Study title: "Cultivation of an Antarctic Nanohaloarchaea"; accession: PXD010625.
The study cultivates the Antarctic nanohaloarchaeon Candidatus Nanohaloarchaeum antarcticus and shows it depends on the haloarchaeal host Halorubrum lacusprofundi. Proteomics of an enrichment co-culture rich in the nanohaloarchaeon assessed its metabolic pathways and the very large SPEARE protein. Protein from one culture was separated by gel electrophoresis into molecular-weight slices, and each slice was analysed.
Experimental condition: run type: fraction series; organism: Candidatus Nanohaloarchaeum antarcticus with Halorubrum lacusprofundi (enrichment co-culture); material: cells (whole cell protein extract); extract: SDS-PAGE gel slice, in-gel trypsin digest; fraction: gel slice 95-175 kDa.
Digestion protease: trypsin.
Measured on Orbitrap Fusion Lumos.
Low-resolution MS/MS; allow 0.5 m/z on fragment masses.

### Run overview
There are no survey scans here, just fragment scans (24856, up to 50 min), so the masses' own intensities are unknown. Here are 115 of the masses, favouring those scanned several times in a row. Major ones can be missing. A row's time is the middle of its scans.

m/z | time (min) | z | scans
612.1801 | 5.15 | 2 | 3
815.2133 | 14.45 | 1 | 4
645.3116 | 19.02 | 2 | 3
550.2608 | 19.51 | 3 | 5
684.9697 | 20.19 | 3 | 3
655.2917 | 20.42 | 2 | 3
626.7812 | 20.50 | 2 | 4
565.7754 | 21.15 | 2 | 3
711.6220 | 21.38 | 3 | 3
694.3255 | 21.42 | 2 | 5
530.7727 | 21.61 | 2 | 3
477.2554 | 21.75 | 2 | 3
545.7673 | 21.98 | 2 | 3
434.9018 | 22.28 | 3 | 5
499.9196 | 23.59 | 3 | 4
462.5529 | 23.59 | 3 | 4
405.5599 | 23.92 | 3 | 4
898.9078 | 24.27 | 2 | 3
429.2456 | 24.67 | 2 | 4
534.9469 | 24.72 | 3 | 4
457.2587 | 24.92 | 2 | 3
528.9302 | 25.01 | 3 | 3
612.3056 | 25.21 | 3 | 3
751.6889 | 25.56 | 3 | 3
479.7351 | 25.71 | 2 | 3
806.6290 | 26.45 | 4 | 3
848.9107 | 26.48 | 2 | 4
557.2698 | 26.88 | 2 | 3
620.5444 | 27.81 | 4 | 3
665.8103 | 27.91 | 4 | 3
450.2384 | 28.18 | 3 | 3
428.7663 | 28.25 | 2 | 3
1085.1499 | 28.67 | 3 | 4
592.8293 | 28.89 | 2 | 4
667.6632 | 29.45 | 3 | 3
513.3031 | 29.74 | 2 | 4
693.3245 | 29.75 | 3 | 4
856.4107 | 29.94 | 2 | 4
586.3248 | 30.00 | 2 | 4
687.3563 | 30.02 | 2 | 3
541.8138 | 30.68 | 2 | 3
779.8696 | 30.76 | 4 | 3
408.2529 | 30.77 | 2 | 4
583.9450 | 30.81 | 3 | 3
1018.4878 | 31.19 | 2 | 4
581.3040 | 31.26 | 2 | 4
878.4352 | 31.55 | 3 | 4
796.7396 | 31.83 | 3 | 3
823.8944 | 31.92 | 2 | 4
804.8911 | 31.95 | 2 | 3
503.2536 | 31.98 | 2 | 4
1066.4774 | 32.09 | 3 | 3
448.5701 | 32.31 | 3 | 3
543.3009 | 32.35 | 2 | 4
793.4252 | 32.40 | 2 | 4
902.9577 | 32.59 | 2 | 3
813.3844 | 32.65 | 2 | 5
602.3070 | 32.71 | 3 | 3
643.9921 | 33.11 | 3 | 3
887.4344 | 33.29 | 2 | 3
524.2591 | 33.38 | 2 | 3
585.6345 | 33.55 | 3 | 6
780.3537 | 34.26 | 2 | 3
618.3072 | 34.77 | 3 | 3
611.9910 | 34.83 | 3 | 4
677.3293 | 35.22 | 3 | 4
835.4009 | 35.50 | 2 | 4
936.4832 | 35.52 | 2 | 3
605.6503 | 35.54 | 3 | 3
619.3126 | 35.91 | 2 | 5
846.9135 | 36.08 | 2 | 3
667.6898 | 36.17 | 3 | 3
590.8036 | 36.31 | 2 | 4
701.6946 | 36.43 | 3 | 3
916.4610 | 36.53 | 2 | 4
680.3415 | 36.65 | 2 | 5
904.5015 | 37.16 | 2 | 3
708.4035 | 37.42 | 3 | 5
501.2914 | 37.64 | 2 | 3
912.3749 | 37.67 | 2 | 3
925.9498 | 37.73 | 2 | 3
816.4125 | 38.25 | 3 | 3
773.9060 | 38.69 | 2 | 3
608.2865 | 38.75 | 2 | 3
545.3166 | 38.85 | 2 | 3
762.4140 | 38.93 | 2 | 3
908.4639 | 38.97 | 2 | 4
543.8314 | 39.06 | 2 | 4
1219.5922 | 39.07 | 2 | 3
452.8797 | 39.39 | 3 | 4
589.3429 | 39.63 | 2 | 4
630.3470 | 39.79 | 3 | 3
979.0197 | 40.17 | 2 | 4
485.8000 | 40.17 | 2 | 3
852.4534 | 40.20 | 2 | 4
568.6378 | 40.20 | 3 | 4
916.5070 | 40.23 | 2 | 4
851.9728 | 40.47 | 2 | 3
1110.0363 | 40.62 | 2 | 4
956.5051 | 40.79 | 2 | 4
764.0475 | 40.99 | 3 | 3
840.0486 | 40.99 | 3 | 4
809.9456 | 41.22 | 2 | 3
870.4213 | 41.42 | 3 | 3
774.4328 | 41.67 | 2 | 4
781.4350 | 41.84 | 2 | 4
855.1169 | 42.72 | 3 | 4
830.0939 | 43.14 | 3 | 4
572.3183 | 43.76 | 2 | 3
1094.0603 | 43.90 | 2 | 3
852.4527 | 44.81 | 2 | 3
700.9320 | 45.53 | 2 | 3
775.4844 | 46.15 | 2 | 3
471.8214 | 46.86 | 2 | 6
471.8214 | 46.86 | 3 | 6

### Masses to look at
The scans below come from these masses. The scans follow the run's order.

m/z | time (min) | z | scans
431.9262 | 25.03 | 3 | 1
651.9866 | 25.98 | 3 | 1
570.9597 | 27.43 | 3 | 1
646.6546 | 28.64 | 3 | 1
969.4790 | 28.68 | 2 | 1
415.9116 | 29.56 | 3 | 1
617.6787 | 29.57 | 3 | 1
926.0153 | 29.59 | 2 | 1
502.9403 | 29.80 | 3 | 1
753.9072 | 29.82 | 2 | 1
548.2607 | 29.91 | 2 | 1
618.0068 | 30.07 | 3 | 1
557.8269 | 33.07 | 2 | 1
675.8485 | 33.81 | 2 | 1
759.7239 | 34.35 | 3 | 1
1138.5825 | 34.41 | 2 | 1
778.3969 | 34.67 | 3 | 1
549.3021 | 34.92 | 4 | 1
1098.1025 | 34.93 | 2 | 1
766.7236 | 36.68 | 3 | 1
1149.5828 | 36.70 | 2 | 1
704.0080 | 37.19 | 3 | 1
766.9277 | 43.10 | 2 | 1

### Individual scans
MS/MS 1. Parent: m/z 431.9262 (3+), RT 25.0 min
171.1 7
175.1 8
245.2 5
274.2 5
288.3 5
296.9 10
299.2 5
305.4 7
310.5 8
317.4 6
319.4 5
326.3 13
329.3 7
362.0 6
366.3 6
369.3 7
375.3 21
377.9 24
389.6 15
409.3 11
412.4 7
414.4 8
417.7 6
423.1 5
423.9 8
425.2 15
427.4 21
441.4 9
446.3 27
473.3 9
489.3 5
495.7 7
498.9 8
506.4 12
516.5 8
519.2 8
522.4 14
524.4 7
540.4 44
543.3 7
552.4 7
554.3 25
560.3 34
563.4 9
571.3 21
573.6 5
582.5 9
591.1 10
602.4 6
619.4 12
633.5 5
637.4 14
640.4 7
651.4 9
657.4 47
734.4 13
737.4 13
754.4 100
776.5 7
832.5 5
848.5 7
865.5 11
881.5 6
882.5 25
Explained peaks: [(175.1, "y_1 +R"), (274.2, "y_2 +V"), (375.3, "y_3 +T"), (446.3, "y_4 +A"), (560.3, "y_5 +N"), (657.4, "y_6 +P"), (329.3, "y_6++"), (754.4, "y_7 +P"), (377.9, "y_7++"), (882.5, "y_8 +Q"), (591.1, "y_11++ +GLK"), (171.1, "b_2 +LG"), (412.4, "b_4 +LK"), (540.4, "b_5 +Q"), (637.4, "b_6 +P"), (319.4, "b_6++"), (734.4, "b_7 +P"), (848.5, "b_8 +N"), (543.3, "y_5-NH3"), (640.4, "y_6-NH3"), (737.4, "y_7-NH3"), (865.5, "y_8-NH3"), (522.4, "b_5-H2O"), (619.4, "b_6-H2O")]
Possible identities:
1) LGLKQPPNATVR	firm, 99%

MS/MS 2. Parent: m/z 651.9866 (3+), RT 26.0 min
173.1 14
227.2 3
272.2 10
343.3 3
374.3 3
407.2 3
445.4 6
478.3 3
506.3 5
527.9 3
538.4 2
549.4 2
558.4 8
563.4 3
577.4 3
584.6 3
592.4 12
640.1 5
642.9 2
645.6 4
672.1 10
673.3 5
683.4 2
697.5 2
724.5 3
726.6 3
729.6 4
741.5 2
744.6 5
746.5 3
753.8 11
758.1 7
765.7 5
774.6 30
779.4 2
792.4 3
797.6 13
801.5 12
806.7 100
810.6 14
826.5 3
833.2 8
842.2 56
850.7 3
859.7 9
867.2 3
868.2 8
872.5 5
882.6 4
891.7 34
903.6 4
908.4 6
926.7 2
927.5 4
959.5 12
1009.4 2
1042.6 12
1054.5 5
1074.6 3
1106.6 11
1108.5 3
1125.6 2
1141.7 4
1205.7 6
Explained peaks: [(374.3, "y_4"), (445.4, "y_5 +A"), (558.4, "y_6 +I"), (744.6, "y_8 +AD"), (801.5, "y_9 +G"), (872.5, "y_10 +A"), (959.5, "y_11 +S"), (1106.6, "y_12 +M[+15.9949]"), (1205.7, "y_13 +V"), (672.1, "y_14++ +H"), (729.6, "y_15++ +D"), (758.1, "y_16++ +G"), (806.7, "y_17++ +P"), (842.2, "y_18++ +A"), (891.7, "y_19++ +V"), (173.1, "b_2 +TA"), (272.2, "b_3 +V"), (343.3, "b_4 +A"), (577.4, "b_12++"), (826.5, "b_18++"), (797.6, "y_17-H2O++")]
Possible identities:
1) TAVAPGDHVM[+15.9949]SAGADIAAGAR	firm, 99%

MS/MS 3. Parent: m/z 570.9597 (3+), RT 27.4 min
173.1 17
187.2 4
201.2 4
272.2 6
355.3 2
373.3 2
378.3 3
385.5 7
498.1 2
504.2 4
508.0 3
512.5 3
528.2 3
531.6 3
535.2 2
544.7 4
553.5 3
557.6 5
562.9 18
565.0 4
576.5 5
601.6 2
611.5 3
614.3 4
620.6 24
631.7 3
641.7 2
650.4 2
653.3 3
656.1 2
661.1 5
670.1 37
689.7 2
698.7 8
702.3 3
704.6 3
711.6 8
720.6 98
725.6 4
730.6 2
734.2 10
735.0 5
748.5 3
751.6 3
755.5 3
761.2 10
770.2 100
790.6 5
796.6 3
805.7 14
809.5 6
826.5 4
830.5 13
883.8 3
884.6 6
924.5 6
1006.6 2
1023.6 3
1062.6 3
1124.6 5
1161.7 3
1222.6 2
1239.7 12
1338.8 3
Explained peaks: [(378.3, "y_4"), (809.5, "y_7 +RFQ"), (924.5, "y_8 +D"), (1023.6, "y_9 +V"), (512.5, "y_9++"), (1124.6, "y_10 +T"), (562.9, "y_10++"), (1239.7, "y_11 +D"), (620.6, "y_11++"), (1338.8, "y_12 +V"), (670.1, "y_12++"), (720.6, "y_13++ +T"), (770.2, "y_14++ +V"), (805.7, "y_15++ +A"), (173.1, "b_2 +TA"), (272.2, "b_3 +V"), (373.3, "b_4 +T"), (1006.6, "y_9-NH3"), (1222.6, "y_11-NH3"), (711.6, "y_13-H2O++"), (761.2, "y_14-H2O++"), (355.3, "b_4-H2O")]
Possible identities:
1) TAVTVDTVDRFQGSSK	firm, 99%

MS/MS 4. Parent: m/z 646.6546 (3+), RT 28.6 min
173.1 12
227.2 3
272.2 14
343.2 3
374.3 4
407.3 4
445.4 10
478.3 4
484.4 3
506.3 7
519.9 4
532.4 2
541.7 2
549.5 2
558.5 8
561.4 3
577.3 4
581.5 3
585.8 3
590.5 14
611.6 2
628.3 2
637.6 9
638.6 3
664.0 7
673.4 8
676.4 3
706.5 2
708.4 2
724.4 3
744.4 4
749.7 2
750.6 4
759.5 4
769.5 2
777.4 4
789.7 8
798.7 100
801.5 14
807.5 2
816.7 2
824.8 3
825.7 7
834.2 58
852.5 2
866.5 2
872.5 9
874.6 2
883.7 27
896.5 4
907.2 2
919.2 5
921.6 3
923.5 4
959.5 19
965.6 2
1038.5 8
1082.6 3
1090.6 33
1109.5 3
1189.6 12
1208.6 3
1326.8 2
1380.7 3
Relative to scan 2, this peptide measures about 16.00 Da lighter. The peaks in common include that scan's b_4, y_4, y_5, y_6, y_8, y_9, y_10 and y_11. Moved by the same mass, divided by the ion's charge: that scan's y_12 to 1090.6, y_13 to 1189.6, y_14++ to 664.0, y_17++ to 798.7, y_18++ to 834.2.
Explained peaks: [(374.3, "y_4"), (445.4, "y_5 +A"), (558.5, "y_6 +I"), (673.4, "y_7 +D"), (744.4, "y_8 +A"), (801.5, "y_9 +G"), (872.5, "y_10 +A"), (959.5, "y_11 +S"), (1090.6, "y_12 +M"), (1189.6, "y_13 +V"), (1326.8, "y_14 +H"), (664.0, "y_14++"), (798.7, "y_17++ +PGD"), (834.2, "y_18++ +A"), (883.7, "y_19++ +V"), (919.2, "y_20++ +A"), (173.1, "b_2 +TA"), (272.2, "b_3 +V"), (343.2, "b_4 +A"), (1380.7, "b_15"), (789.7, "y_17-H2O++")]
Possible identities:
1) TAVAPGDHVMSAGADIAAGAR	firm, 99%

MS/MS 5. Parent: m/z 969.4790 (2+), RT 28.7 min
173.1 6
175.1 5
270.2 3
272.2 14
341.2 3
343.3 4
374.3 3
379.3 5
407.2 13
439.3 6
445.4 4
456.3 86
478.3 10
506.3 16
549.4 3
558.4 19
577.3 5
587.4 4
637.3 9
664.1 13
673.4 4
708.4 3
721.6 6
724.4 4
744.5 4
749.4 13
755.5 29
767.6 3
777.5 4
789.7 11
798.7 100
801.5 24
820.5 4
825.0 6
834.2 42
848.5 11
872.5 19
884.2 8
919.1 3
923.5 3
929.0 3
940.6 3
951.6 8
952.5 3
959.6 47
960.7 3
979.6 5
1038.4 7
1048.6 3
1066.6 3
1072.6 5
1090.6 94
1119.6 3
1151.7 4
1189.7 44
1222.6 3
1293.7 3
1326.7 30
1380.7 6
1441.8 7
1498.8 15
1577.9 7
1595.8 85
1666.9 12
The same neutral mass as scan 4, in a different charge state and at about the same time. Shared peaks include scan 4's y_11, y_12, y_13, y_14, y_14++, y_17++, y_18++ and y_20++.
Explained peaks: [(175.1, "y_1 +R"), (374.3, "y_4 +AGA"), (445.4, "y_5 +A"), (558.4, "y_6 +I"), (673.4, "y_7 +D"), (744.5, "y_8 +A"), (801.5, "y_9 +G"), (872.5, "y_10 +A"), (959.6, "y_11 +S"), (1090.6, "y_12 +M"), (1189.7, "y_13 +V"), (1326.7, "y_14 +H"), (664.1, "y_14++"), (1441.8, "y_15 +D"), (1498.8, "y_16 +G"), (1595.8, "y_17 +P"), (798.7, "y_17++"), (1666.9, "y_18 +A"), (834.2, "y_18++"), (919.1, "y_20++ +AV"), (173.1, "b_2 +TA"), (272.2, "b_3 +V"), (343.3, "b_4 +A"), (749.4, "b_8"), (848.5, "b_9 +V"), (979.6, "b_10 +M"), (1066.6, "b_11 +S"), (1380.7, "b_15"), (1072.6, "y_12-H2O"), (1577.9, "y_17-H2O"), (789.7, "y_17-H2O++"), (825.0, "y_18-H2O++"), (1048.6, "b_11-H2O"), (1119.6, "b_12-H2O"), (820.5, "a_9"), (951.6, "a_10")]
Possible identities:
1) TAVAPGDHVMSAGADIAAGAR	firm, 99%

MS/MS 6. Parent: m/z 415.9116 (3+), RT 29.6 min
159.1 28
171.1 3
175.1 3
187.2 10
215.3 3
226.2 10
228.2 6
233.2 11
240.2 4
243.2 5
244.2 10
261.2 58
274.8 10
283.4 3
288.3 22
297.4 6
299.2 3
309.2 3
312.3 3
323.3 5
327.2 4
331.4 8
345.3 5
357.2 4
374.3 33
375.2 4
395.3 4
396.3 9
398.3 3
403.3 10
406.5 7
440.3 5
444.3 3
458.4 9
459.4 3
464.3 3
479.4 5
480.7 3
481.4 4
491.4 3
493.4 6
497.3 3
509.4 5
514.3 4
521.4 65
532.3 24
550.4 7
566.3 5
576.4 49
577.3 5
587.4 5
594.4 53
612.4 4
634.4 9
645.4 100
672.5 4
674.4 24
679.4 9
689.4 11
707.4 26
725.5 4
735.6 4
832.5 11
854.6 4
Explained peaks: [(261.2, "y_2 +NK"), (374.3, "y_3 +I"), (521.4, "y_4 +F"), (634.4, "y_5 +L"), (735.6, "y_6 +T"), (832.5, "y_7 +P"), (187.2, "b_2 +EG"), (612.4, "b_6"), (725.5, "b_7 +L"), (243.2, "y_2-H2O"), (244.2, "y_2-NH3"), (357.2, "y_3-NH3"), (396.3, "b_4-H2O"), (594.4, "b_6-H2O"), (707.4, "b_7-H2O"), (159.1, "a_2"), (375.2, "y_3 isotope")]
Possible identities:
1) EGVKPTLFINK	firm, 99%

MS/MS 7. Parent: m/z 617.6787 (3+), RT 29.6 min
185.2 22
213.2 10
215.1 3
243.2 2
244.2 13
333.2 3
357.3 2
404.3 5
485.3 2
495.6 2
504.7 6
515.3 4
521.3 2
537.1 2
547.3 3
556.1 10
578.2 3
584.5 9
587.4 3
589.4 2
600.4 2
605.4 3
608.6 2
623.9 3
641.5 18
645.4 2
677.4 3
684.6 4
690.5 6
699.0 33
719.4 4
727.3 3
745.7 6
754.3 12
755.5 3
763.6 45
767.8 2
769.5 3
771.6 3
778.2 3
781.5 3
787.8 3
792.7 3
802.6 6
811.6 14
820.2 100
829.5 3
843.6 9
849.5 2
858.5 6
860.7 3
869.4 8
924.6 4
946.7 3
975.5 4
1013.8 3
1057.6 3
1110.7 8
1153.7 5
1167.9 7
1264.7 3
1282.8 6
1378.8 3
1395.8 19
Explained peaks: [(244.2, "y_2 +PK"), (357.3, "y_3 +L"), (485.3, "y_4 +Q"), (843.6, "y_7 +TKE"), (1013.8, "y_9 +GI"), (1110.7, "y_10 +P"), (556.1, "y_10++"), (584.5, "y_11++ +G"), (641.5, "y_12++ +N"), (699.0, "y_13++ +D"), (763.6, "y_14++ +E"), (820.2, "y_15++ +I"), (869.4, "y_16++ +V"), (213.2, "b_2 +LV"), (1264.7, "y_12-NH3"), (1378.8, "y_13-H2O"), (185.2, "a_2")]
Possible identities:
1) LVIEDNGPGITKEQLPK	firm, 99%

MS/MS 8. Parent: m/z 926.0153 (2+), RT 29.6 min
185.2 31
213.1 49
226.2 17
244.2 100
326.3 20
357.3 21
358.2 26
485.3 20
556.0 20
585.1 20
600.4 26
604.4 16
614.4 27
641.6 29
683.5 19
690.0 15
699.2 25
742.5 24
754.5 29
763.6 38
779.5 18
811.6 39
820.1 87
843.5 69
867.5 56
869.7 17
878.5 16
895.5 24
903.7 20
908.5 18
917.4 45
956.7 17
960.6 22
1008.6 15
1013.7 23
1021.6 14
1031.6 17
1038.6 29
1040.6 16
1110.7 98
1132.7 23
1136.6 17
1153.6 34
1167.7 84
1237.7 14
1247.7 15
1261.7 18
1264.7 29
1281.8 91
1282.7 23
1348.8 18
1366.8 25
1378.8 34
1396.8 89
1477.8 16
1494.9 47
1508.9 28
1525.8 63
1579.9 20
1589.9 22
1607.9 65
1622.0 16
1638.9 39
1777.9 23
The same neutral mass as scan 7, in a different charge state and at about the same time. Shared peaks include that scan's y_9, y_10, y_10++, y_12++, y_13++, y_14++, y_15++ and y_16++.
Explained peaks: [(244.2, "y_2 +PK"), (357.3, "y_3 +L"), (485.3, "y_4 +Q"), (614.4, "y_5 +E"), (742.5, "y_6 +K"), (843.5, "y_7 +T"), (956.7, "y_8 +I"), (1013.7, "y_9 +G"), (1110.7, "y_10 +P"), (556.0, "y_10++"), (1167.7, "y_11 +G"), (1281.8, "y_12 +N"), (641.6, "y_12++"), (1396.8, "y_13 +D"), (699.2, "y_13++"), (1525.8, "y_14 +E"), (763.6, "y_14++"), (1638.9, "y_15 +I"), (820.1, "y_15++"), (869.7, "y_16++ +V"), (213.1, "b_2 +LV"), (326.3, "b_3 +I"), (895.5, "b_9"), (1008.6, "b_10 +I"), (1237.7, "b_12 +TK"), (1366.8, "b_13 +E"), (1494.9, "b_14 +Q"), (1607.9, "b_15 +L"), (226.2, "y_2-H2O"), (1264.7, "y_12-NH3"), (690.0, "y_13-H2O++"), (1508.9, "y_14-NH3"), (754.5, "y_14-H2O++"), (878.5, "b_9-NH3"), (1348.8, "b_13-H2O"), (1477.8, "b_14-NH3"), (1589.9, "b_15-H2O"), (185.2, "a_2"), (1579.9, "a_15"), (917.4, "precursor-H2O++"), (1282.7, "y_12 isotope")]
Possible identities:
1) LVIEDNGPGITKEQLPK	firm, 99%

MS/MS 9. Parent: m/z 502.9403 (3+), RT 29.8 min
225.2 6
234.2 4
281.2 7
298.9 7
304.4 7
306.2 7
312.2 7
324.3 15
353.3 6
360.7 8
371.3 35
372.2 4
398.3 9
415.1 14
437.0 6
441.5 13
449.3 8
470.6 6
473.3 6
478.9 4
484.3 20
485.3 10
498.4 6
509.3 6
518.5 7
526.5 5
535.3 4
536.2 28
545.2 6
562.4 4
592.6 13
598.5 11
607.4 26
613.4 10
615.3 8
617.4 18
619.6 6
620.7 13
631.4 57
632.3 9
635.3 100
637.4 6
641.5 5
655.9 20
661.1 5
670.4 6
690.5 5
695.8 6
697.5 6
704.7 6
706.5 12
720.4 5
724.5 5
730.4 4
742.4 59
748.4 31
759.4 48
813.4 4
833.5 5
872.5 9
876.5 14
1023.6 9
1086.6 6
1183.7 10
Explained peaks: [(234.2, "y_2 +SK"), (371.3, "y_3 +H"), (484.3, "y_4 +I"), (631.4, "y_5 +F"), (759.4, "y_6 +Q"), (872.5, "y_7 +I"), (437.0, "y_7++"), (1086.6, "y_9 +DV"), (1183.7, "y_10 +P"), (592.6, "y_10++"), (661.1, "y_11++ +H"), (324.3, "b_3 +VSH"), (536.2, "b_5 +PD"), (635.3, "b_6 +V"), (748.4, "b_7 +I"), (876.5, "b_8 +Q"), (1023.6, "b_9 +F"), (637.4, "b_11++ +IH"), (353.3, "y_3-H2O"), (613.4, "y_5-H2O"), (742.4, "y_6-NH3"), (306.2, "b_3-H2O"), (617.4, "b_6-H2O"), (730.4, "b_7-H2O"), (607.4, "a_6"), (372.2, "y_3 isotope"), (632.3, "y_5 isotope")]
Possible identities:
1) VSHPDVIQFIHSK	firm, 99%

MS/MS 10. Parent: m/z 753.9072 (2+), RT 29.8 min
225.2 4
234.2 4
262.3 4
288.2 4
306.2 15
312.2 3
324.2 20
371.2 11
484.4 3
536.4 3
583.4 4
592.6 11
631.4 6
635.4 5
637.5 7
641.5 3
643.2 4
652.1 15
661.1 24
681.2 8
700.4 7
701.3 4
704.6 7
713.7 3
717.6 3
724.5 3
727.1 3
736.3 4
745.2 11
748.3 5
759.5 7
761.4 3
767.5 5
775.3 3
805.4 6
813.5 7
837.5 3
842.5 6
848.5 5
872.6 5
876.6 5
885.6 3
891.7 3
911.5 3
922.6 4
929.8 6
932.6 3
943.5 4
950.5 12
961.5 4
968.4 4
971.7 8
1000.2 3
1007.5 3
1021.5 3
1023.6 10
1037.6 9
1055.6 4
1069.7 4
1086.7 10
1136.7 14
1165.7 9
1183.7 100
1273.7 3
The same neutral mass as scan 9, in a different charge state and at about the same time. The peaks in common include scan 9's y_4, y_5, y_6, y_7, y_9, y_10, y_10++ and y_11++.
Explained peaks: [(234.2, "y_2 +SK"), (371.2, "y_3 +H"), (484.4, "y_4 +I"), (631.4, "y_5 +F"), (759.5, "y_6 +Q"), (872.6, "y_7 +I"), (971.7, "y_8 +V"), (1086.7, "y_9 +D"), (1183.7, "y_10 +P"), (592.6, "y_10++"), (661.1, "y_11++ +H"), (324.2, "b_3 +VSH"), (536.4, "b_5 +PD"), (635.4, "b_6 +V"), (748.3, "b_7 +I"), (876.6, "b_8 +Q"), (1023.6, "b_9 +F"), (1136.7, "b_10 +I"), (1273.7, "b_11 +H"), (681.2, "b_12++ +S"), (1069.7, "y_9-NH3"), (1165.7, "y_10-H2O"), (652.1, "y_11-H2O++"), (306.2, "b_3-H2O"), (848.5, "a_8"), (745.2, "precursor-H2O++")]
Possible identities:
1) VSHPDVIQFIHSK	firm, 99%

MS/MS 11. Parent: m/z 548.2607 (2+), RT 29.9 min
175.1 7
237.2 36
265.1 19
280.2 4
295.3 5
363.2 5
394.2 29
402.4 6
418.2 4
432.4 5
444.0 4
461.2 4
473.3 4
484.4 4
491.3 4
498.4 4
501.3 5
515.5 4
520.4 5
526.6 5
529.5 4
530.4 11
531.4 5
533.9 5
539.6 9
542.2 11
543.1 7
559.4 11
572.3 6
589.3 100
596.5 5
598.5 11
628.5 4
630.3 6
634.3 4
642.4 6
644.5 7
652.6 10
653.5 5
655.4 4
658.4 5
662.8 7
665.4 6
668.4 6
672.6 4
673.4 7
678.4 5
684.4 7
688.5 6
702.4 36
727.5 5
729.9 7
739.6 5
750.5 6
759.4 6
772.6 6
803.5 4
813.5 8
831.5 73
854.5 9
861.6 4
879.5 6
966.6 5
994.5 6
Explained peaks: [(175.1, "y_1 +R"), (363.2, "y_3 +MG"), (589.3, "y_5 +PE"), (702.4, "y_6 +I"), (831.5, "y_7 +E"), (994.5, "y_8 +Y"), (265.1, "b_2 +TY"), (394.2, "b_3 +E"), (572.3, "y_5-NH3"), (684.4, "y_6-H2O"), (813.5, "y_7-H2O"), (237.2, "a_2"), (539.6, "precursor-H2O++")]
Possible identities:
1) TYEIPEMGR	good, 95%

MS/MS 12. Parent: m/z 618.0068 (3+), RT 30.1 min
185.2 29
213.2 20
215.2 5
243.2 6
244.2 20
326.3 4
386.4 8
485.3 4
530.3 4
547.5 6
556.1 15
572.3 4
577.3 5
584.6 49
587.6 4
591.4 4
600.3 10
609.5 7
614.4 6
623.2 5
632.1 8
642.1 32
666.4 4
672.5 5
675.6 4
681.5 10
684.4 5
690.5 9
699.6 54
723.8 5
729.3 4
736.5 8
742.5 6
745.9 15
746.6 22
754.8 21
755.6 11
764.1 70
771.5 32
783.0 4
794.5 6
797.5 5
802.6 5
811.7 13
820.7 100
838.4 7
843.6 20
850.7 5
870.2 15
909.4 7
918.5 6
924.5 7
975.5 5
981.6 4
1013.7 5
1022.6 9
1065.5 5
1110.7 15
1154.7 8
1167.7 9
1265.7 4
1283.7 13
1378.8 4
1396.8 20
Relative to scan 8, this peptide measures about 0.98 Da heavier. Shared peaks include that scan's y_6, y_7, y_9, y_10, y_11, y_12++, y_13++ and y_16++.
Explained peaks: [(244.2, "y_2 +PK"), (485.3, "y_4 +QL"), (243.2, "y_4++"), (614.4, "y_5 +E"), (742.5, "y_6 +K"), (843.6, "y_7 +T"), (1013.7, "y_9 +GI"), (1110.7, "y_10 +P"), (1167.7, "y_11 +G"), (584.6, "y_11++"), (642.1, "y_12++ +N[+0.9840]"), (699.6, "y_13++ +D"), (764.1, "y_14++ +E"), (820.7, "y_15++ +I"), (870.2, "y_16++ +V"), (213.2, "b_2 +LV"), (326.3, "b_3 +I"), (684.4, "b_13++"), (1265.7, "y_12-NH3"), (690.5, "y_13-H2O++"), (811.7, "y_15-H2O++"), (185.2, "a_2"), (556.1, "y_10++ or b_11++")]
Possible identities:
1) LVIEDN[+0.9840]GPGITKEQLPK	good, 95%

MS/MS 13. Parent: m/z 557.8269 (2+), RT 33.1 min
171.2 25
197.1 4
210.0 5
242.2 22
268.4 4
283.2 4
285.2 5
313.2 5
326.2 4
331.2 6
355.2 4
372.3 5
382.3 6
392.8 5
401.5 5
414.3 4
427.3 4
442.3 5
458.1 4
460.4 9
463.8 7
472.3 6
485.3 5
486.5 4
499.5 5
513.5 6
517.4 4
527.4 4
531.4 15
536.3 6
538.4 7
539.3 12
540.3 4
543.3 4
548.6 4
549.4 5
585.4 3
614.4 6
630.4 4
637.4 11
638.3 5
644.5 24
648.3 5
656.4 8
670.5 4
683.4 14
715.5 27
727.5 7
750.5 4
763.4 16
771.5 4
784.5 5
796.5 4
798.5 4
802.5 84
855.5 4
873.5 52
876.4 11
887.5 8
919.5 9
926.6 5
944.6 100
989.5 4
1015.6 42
Explained peaks: [(331.2, "y_3 +LAK"), (517.4, "y_5 +AD"), (630.4, "y_6 +L"), (802.5, "y_8 +TA"), (873.5, "y_9 +A"), (944.6, "y_10 +A"), (1015.6, "y_11 +A"), (171.2, "b_2 +VA"), (242.2, "b_3 +A"), (414.3, "b_5 +AT"), (485.3, "b_6 +A"), (683.4, "y_7-H2O"), (855.5, "y_9-H2O"), (926.6, "y_10-H2O"), (285.2, "a_4")]
Possible identities:
1) VAAATALADLAK	firm, 99%

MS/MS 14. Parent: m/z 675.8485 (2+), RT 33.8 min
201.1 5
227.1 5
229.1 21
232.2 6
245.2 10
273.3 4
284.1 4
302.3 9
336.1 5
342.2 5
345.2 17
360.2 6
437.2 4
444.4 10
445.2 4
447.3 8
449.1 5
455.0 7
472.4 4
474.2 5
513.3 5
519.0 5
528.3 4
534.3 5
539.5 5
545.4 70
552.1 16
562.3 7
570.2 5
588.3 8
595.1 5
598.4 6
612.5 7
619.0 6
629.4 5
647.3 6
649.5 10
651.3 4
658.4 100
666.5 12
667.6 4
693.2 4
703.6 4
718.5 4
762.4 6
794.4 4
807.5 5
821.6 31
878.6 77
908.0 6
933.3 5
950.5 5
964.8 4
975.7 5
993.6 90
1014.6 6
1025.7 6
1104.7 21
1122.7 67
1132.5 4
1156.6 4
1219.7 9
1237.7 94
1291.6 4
Explained peaks: [(232.2, "y_2 +GR"), (345.2, "y_3 +L"), (444.4, "y_4 +V"), (545.4, "y_5 +T"), (658.4, "y_6 +I"), (821.6, "y_7 +Y"), (878.6, "y_8 +G"), (993.6, "y_9 +D"), (1122.7, "y_10 +E"), (1237.7, "y_11 +D"), (229.1, "b_2 +ID"), (693.2, "b_6"), (528.3, "y_5-NH3"), (1104.7, "y_10-H2O"), (1219.7, "y_11-H2O"), (201.1, "a_2")]
Possible identities:
1) IDEDGYITVLGR	firm, 99%

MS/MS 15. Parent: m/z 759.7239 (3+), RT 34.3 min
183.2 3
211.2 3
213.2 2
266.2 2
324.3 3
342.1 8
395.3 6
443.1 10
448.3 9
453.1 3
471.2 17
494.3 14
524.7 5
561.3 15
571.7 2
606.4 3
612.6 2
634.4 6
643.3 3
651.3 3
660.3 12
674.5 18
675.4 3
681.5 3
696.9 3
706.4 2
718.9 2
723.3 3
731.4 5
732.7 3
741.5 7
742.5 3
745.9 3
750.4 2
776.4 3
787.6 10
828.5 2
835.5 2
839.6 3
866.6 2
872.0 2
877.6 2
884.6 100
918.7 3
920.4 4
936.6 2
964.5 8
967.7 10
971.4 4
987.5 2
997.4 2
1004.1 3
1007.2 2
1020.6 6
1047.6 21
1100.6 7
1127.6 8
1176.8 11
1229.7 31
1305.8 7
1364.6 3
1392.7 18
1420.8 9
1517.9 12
Explained peaks: [(448.3, "y_4"), (561.3, "y_5 +L"), (674.5, "y_6 +I"), (787.6, "y_7 +L"), (884.6, "y_8 +P"), (443.1, "y_8++"), (1047.6, "y_9 +Y"), (1176.8, "y_10 +E"), (1305.8, "y_11 +E"), (1420.8, "y_12 +D"), (1517.9, "y_13 +P"), (266.2, "b_2 +HQ"), (660.3, "b_6"), (971.4, "b_9 +VPD"), (1100.6, "b_10 +E"), (1229.7, "b_11 +E"), (1392.7, "b_12 +Y"), (696.9, "b_12++"), (866.6, "y_8-H2O"), (643.3, "b_6-NH3"), (741.5, "b_7-H2O"), (606.4, "b_11-H2O++"), (828.5, "a_8"), (675.4, "y_6 isotope")]
Possible identities:
1) HQPPAEVPDEEYPLILTTAR at M+1	firm, 99%

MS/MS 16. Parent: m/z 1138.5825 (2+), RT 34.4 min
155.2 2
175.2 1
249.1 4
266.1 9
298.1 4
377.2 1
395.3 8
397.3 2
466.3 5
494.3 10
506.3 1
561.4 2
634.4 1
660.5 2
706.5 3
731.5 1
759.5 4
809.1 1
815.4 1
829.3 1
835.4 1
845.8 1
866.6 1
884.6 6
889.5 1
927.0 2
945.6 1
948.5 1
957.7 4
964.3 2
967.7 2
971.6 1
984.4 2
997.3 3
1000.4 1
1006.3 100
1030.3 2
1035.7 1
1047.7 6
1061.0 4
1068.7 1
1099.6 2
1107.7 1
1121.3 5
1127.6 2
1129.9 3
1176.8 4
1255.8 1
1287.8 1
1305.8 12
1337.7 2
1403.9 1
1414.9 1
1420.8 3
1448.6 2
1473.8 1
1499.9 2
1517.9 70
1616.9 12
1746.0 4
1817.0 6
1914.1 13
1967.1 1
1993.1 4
Explained peaks: [(175.2, "y_1 +R"), (561.4, "y_5"), (884.6, "y_8 +PLI"), (1047.7, "y_9 +Y"), (1176.8, "y_10 +E"), (1305.8, "y_11 +E"), (1420.8, "y_12 +D"), (1517.9, "y_13 +P"), (1616.9, "y_14 +V"), (1746.0, "y_15 +E"), (1817.0, "y_16 +A"), (1914.1, "y_17 +P"), (957.7, "y_17++"), (1006.3, "y_18++ +P"), (266.1, "b_2 +HQ"), (759.5, "b_7"), (971.6, "b_9 +PD"), (1499.9, "y_13-H2O"), (1993.1, "y_18-H2O"), (997.3, "y_18-H2O++"), (249.1, "b_2-NH3"), (1129.9, "precursor-H2O++")]
Possible identities:
1) HQPPAEVPDEEYPLILTTAR	firm, 99%

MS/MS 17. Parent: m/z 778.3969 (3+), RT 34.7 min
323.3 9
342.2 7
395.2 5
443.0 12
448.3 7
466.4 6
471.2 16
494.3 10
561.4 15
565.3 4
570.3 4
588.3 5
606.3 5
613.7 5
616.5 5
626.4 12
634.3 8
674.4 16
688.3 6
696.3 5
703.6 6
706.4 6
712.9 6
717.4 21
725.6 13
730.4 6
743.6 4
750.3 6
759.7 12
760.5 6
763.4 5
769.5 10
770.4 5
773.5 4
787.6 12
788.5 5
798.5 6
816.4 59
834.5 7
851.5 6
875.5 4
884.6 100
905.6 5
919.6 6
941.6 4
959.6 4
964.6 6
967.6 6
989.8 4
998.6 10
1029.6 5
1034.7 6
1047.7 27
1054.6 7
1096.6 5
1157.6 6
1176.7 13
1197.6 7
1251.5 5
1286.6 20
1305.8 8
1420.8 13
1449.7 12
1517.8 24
Explained peaks: [(448.3, "y_4"), (561.4, "y_5 +L"), (674.4, "y_6 +I"), (787.6, "y_7 +L"), (884.6, "y_8 +P"), (443.0, "y_8++"), (1047.7, "y_9 +Y"), (1176.7, "y_10 +E"), (1305.8, "y_11 +E"), (1420.8, "y_12 +D"), (1517.8, "y_13 +P"), (759.7, "y_13++"), (323.3, "b_2 +[+57.0215]-HQ"), (588.3, "b_5 +PPA"), (717.4, "b_6 +E"), (816.4, "b_7 +V"), (1157.6, "b_10 +PDE"), (1286.6, "b_11 +E"), (1449.7, "b_12 +Y"), (725.6, "b_12++"), (769.5, "y_7-H2O"), (1029.6, "y_9-H2O"), (798.5, "b_7-H2O"), (770.4, "y_7-H2O isotope")]
Possible identities:
1) [+57.0215]-HQPPAEVPDEEYPLILTTAR	tentative, 45%
2) H[+57.0215]QPPAEVPDEEYPLILTTAR	speculative, 30%
Too few site-determining ions to place the modification firmly.

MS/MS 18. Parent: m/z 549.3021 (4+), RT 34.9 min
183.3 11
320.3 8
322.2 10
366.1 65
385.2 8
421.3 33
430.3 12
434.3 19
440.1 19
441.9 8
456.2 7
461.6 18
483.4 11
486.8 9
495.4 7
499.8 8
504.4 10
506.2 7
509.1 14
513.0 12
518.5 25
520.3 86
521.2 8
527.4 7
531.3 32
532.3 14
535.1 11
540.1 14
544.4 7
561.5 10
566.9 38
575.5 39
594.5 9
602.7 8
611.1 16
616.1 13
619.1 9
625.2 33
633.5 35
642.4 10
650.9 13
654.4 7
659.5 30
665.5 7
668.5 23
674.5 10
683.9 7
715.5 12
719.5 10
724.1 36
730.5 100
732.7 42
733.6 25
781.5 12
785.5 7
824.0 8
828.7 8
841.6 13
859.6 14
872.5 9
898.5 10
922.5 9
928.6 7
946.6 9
Explained peaks: [(322.2, "y_2 +FR"), (421.3, "y_3 +V"), (520.3, "y_4 +V"), (633.5, "y_5 +I"), (730.5, "y_6 +P"), (366.1, "y_6++"), (859.6, "y_7 +E"), (430.3, "y_7++"), (946.6, "y_8 +S"), (922.5, "b_8"), (518.5, "b_9++ +I"), (575.5, "b_10++ +N"), (668.5, "b_12++ +VS"), (732.7, "b_13++ +E"), (781.5, "b_14++ +P"), (841.6, "y_7-H2O"), (659.5, "b_12-H2O++"), (724.1, "b_13-H2O++"), (625.2, "b_11++ or b_17+++"), (521.2, "y_4 isotope")]
Possible identities:
1) HLEEKGIDINVSEPIVVFR	firm, 99%

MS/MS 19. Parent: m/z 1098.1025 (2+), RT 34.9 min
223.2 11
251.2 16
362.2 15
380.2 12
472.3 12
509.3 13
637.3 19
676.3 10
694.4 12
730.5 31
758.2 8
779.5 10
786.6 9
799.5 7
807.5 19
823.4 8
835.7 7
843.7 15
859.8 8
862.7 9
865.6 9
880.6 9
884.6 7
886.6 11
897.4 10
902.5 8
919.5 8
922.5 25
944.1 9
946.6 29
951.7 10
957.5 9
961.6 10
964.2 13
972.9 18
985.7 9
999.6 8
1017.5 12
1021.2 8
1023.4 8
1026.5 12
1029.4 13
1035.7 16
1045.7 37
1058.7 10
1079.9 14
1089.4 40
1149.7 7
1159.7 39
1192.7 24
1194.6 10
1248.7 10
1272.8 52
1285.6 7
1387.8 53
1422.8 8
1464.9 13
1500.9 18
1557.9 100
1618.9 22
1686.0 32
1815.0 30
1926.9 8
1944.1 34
Explained peaks: [(730.5, "y_6"), (946.6, "y_8 +SE"), (1045.7, "y_9 +V"), (1159.7, "y_10 +N"), (1272.8, "y_11 +I"), (1387.8, "y_12 +D"), (1500.9, "y_13 +I"), (1557.9, "y_14 +G"), (1686.0, "y_15 +K"), (843.7, "y_15++"), (1815.0, "y_16 +E"), (1944.1, "y_17 +E"), (1029.4, "y_18++ +L"), (251.2, "b_2 +HL"), (380.2, "b_3 +E"), (509.3, "b_4 +E"), (637.3, "b_5 +K"), (694.4, "b_6 +G"), (807.5, "b_7 +I"), (922.5, "b_8 +D"), (1035.7, "b_9 +I"), (1149.7, "b_10 +N"), (1248.7, "b_11 +V"), (1464.9, "b_13 +SE"), (362.2, "b_3-H2O"), (676.3, "b_6-H2O"), (1017.5, "b_9-H2O"), (223.2, "a_2"), (779.5, "a_7 or y_14++")]
Possible identities:
1) HLEEKGIDINVSEPIVVFR at M+1	firm, 99%

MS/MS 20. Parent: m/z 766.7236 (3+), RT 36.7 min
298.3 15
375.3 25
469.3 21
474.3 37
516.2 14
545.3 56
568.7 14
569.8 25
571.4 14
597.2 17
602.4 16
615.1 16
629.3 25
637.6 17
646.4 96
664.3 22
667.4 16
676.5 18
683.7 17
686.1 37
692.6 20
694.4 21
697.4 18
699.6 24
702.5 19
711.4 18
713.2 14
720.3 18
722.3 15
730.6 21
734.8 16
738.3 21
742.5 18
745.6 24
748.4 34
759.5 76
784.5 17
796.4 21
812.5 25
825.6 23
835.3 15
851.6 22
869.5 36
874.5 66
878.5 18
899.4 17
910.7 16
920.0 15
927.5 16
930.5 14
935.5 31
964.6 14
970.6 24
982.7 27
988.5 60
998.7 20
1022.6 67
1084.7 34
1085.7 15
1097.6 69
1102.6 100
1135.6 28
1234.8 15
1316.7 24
Explained peaks: [(375.3, "y_3 +AER"), (474.3, "y_4 +V"), (545.3, "y_5 +A"), (646.4, "y_6 +T"), (759.5, "y_7 +L"), (874.5, "y_8 +D"), (988.5, "y_9 +N"), (1102.6, "y_10 +N"), (1316.7, "y_12 +DV"), (469.3, "b_5"), (697.4, "b_7 +LD"), (812.5, "b_8 +D"), (869.5, "b_9 +G"), (982.7, "b_10 +L"), (1097.6, "b_11 +D"), (713.2, "b_14++ +VNN"), (970.6, "y_9-H2O"), (851.6, "b_9-H2O"), (964.6, "b_10-H2O")]
Possible identities:
1) VAIQGLDDGLDVNNDLTAVAER	firm, 99%

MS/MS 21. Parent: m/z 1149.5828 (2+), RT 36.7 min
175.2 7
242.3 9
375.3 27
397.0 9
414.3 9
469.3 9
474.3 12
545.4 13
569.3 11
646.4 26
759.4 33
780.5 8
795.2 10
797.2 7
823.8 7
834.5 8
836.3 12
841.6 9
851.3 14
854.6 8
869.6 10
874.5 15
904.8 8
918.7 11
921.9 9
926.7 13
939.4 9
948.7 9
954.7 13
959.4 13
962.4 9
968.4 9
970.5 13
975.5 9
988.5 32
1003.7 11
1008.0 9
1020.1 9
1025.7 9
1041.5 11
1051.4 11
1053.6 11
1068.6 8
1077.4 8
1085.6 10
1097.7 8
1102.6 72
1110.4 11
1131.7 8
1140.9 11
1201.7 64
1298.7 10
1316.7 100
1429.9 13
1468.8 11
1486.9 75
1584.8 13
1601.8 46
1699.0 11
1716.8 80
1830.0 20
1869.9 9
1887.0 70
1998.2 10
The same neutral mass as scan 20, in a different charge state and at about the same time. The peaks in common include scan 20's y_4, y_5, y_6, y_7, y_8, y_9, y_10 and y_12.
Explained peaks: [(175.2, "y_1 +R"), (375.3, "y_3 +AE"), (474.3, "y_4 +V"), (545.4, "y_5 +A"), (646.4, "y_6 +T"), (759.4, "y_7 +L"), (874.5, "y_8 +D"), (988.5, "y_9 +N"), (1102.6, "y_10 +N"), (1201.7, "y_11 +V"), (1316.7, "y_12 +D"), (1429.9, "y_13 +L"), (1486.9, "y_14 +G"), (1601.8, "y_15 +D"), (1716.8, "y_16 +D"), (1830.0, "y_17 +L"), (1887.0, "y_18 +G"), (1008.0, "y_19++ +Q"), (469.3, "b_5"), (869.6, "b_9"), (1097.7, "b_11 +LD"), (970.5, "y_9-H2O"), (1085.6, "y_10-NH3"), (1298.7, "y_12-H2O"), (1468.8, "y_14-H2O"), (1584.8, "y_15-NH3"), (1869.9, "y_18-NH3"), (841.6, "a_9"), (1140.9, "precursor-H2O++")]
Possible identities:
1) VAIQGLDDGLDVNNDLTAVAER	firm, 99%

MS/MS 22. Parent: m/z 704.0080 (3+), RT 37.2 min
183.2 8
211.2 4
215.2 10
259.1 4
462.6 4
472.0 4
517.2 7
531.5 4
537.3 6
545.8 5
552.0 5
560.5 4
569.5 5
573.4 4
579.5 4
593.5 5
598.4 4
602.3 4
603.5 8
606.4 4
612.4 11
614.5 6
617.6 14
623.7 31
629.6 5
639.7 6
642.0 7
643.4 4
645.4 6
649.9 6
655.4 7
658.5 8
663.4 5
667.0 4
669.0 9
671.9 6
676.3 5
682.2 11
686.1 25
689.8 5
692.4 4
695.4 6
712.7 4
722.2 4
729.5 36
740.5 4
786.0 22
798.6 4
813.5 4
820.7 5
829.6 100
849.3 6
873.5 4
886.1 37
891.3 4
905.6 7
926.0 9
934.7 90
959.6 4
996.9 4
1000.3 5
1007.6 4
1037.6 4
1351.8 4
Explained peaks: [(517.2, "y_4"), (1037.6, "y_8"), (612.4, "y_10++ +GE"), (686.1, "y_11++ +F"), (729.5, "y_12++ +S"), (786.0, "y_13++ +I"), (829.6, "y_14++ +S"), (886.1, "y_15++ +L"), (934.7, "y_16++ +P"), (623.7, "y_16+++"), (740.5, "b_7"), (537.3, "b_10++ +FGE"), (873.5, "y_7-NH3"), (215.2, "a_2")]
Possible identities:
1) EIPLSISFGEFEEDGERR	firm, 99%

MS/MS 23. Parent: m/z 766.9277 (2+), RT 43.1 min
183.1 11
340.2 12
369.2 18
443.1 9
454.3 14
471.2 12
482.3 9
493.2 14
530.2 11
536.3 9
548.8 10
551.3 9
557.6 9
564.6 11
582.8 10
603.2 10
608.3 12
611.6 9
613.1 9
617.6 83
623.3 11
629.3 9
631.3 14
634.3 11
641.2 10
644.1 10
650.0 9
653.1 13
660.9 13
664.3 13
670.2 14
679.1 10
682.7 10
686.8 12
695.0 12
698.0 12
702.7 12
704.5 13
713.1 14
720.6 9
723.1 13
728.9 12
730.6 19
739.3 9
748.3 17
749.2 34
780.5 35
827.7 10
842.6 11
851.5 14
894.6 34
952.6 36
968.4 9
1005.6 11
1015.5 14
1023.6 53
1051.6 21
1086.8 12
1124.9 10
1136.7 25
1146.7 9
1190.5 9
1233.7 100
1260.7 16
Explained peaks: [(536.3, "y_4"), (780.5, "y_6 +PF"), (894.6, "y_7 +N"), (1023.6, "y_8 +E"), (1136.7, "y_9 +L"), (1233.7, "y_10 +P"), (617.6, "y_10++"), (1005.6, "y_8-H2O")]
Possible identities:
1) VSLPLENPFTIFR	firm, 99%

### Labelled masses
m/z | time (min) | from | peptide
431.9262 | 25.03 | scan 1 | LGLKQPPNATVR
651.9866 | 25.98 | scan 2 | TAVAPGDHVM[+15.9949]SAGADIAAGAR
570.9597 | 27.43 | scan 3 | TAVTVDTVDRFQGSSK
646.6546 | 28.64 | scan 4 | TAVAPGDHVMSAGADIAAGAR
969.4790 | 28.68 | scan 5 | TAVAPGDHVMSAGADIAAGAR
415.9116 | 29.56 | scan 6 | EGVKPTLFINK
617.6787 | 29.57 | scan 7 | LVIEDNGPGITKEQLPK
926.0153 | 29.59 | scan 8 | LVIEDNGPGITKEQLPK
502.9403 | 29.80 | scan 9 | VSHPDVIQFIHSK
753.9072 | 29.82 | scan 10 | VSHPDVIQFIHSK
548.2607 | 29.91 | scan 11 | TYEIPEMGR
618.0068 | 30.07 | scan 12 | LVIEDN[+0.9840]GPGITKEQLPK
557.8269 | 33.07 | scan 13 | VAAATALADLAK
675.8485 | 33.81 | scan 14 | IDEDGYITVLGR
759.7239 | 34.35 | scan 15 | HQPPAEVPDEEYPLILTTAR at M+1
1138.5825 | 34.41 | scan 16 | HQPPAEVPDEEYPLILTTAR
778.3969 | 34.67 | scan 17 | [+57.0215]-HQPPAEVPDEEYPLILTTAR (only a guess)
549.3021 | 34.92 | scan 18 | HLEEKGIDINVSEPIVVFR
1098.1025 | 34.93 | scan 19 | HLEEKGIDINVSEPIVVFR at M+1
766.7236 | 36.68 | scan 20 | VAIQGLDDGLDVNNDLTAVAER
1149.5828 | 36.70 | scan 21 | VAIQGLDDGLDVNNDLTAVAER
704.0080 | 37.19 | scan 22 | EIPLSISFGEFEEDGERR
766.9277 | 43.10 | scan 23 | VSLPLENPFTIFR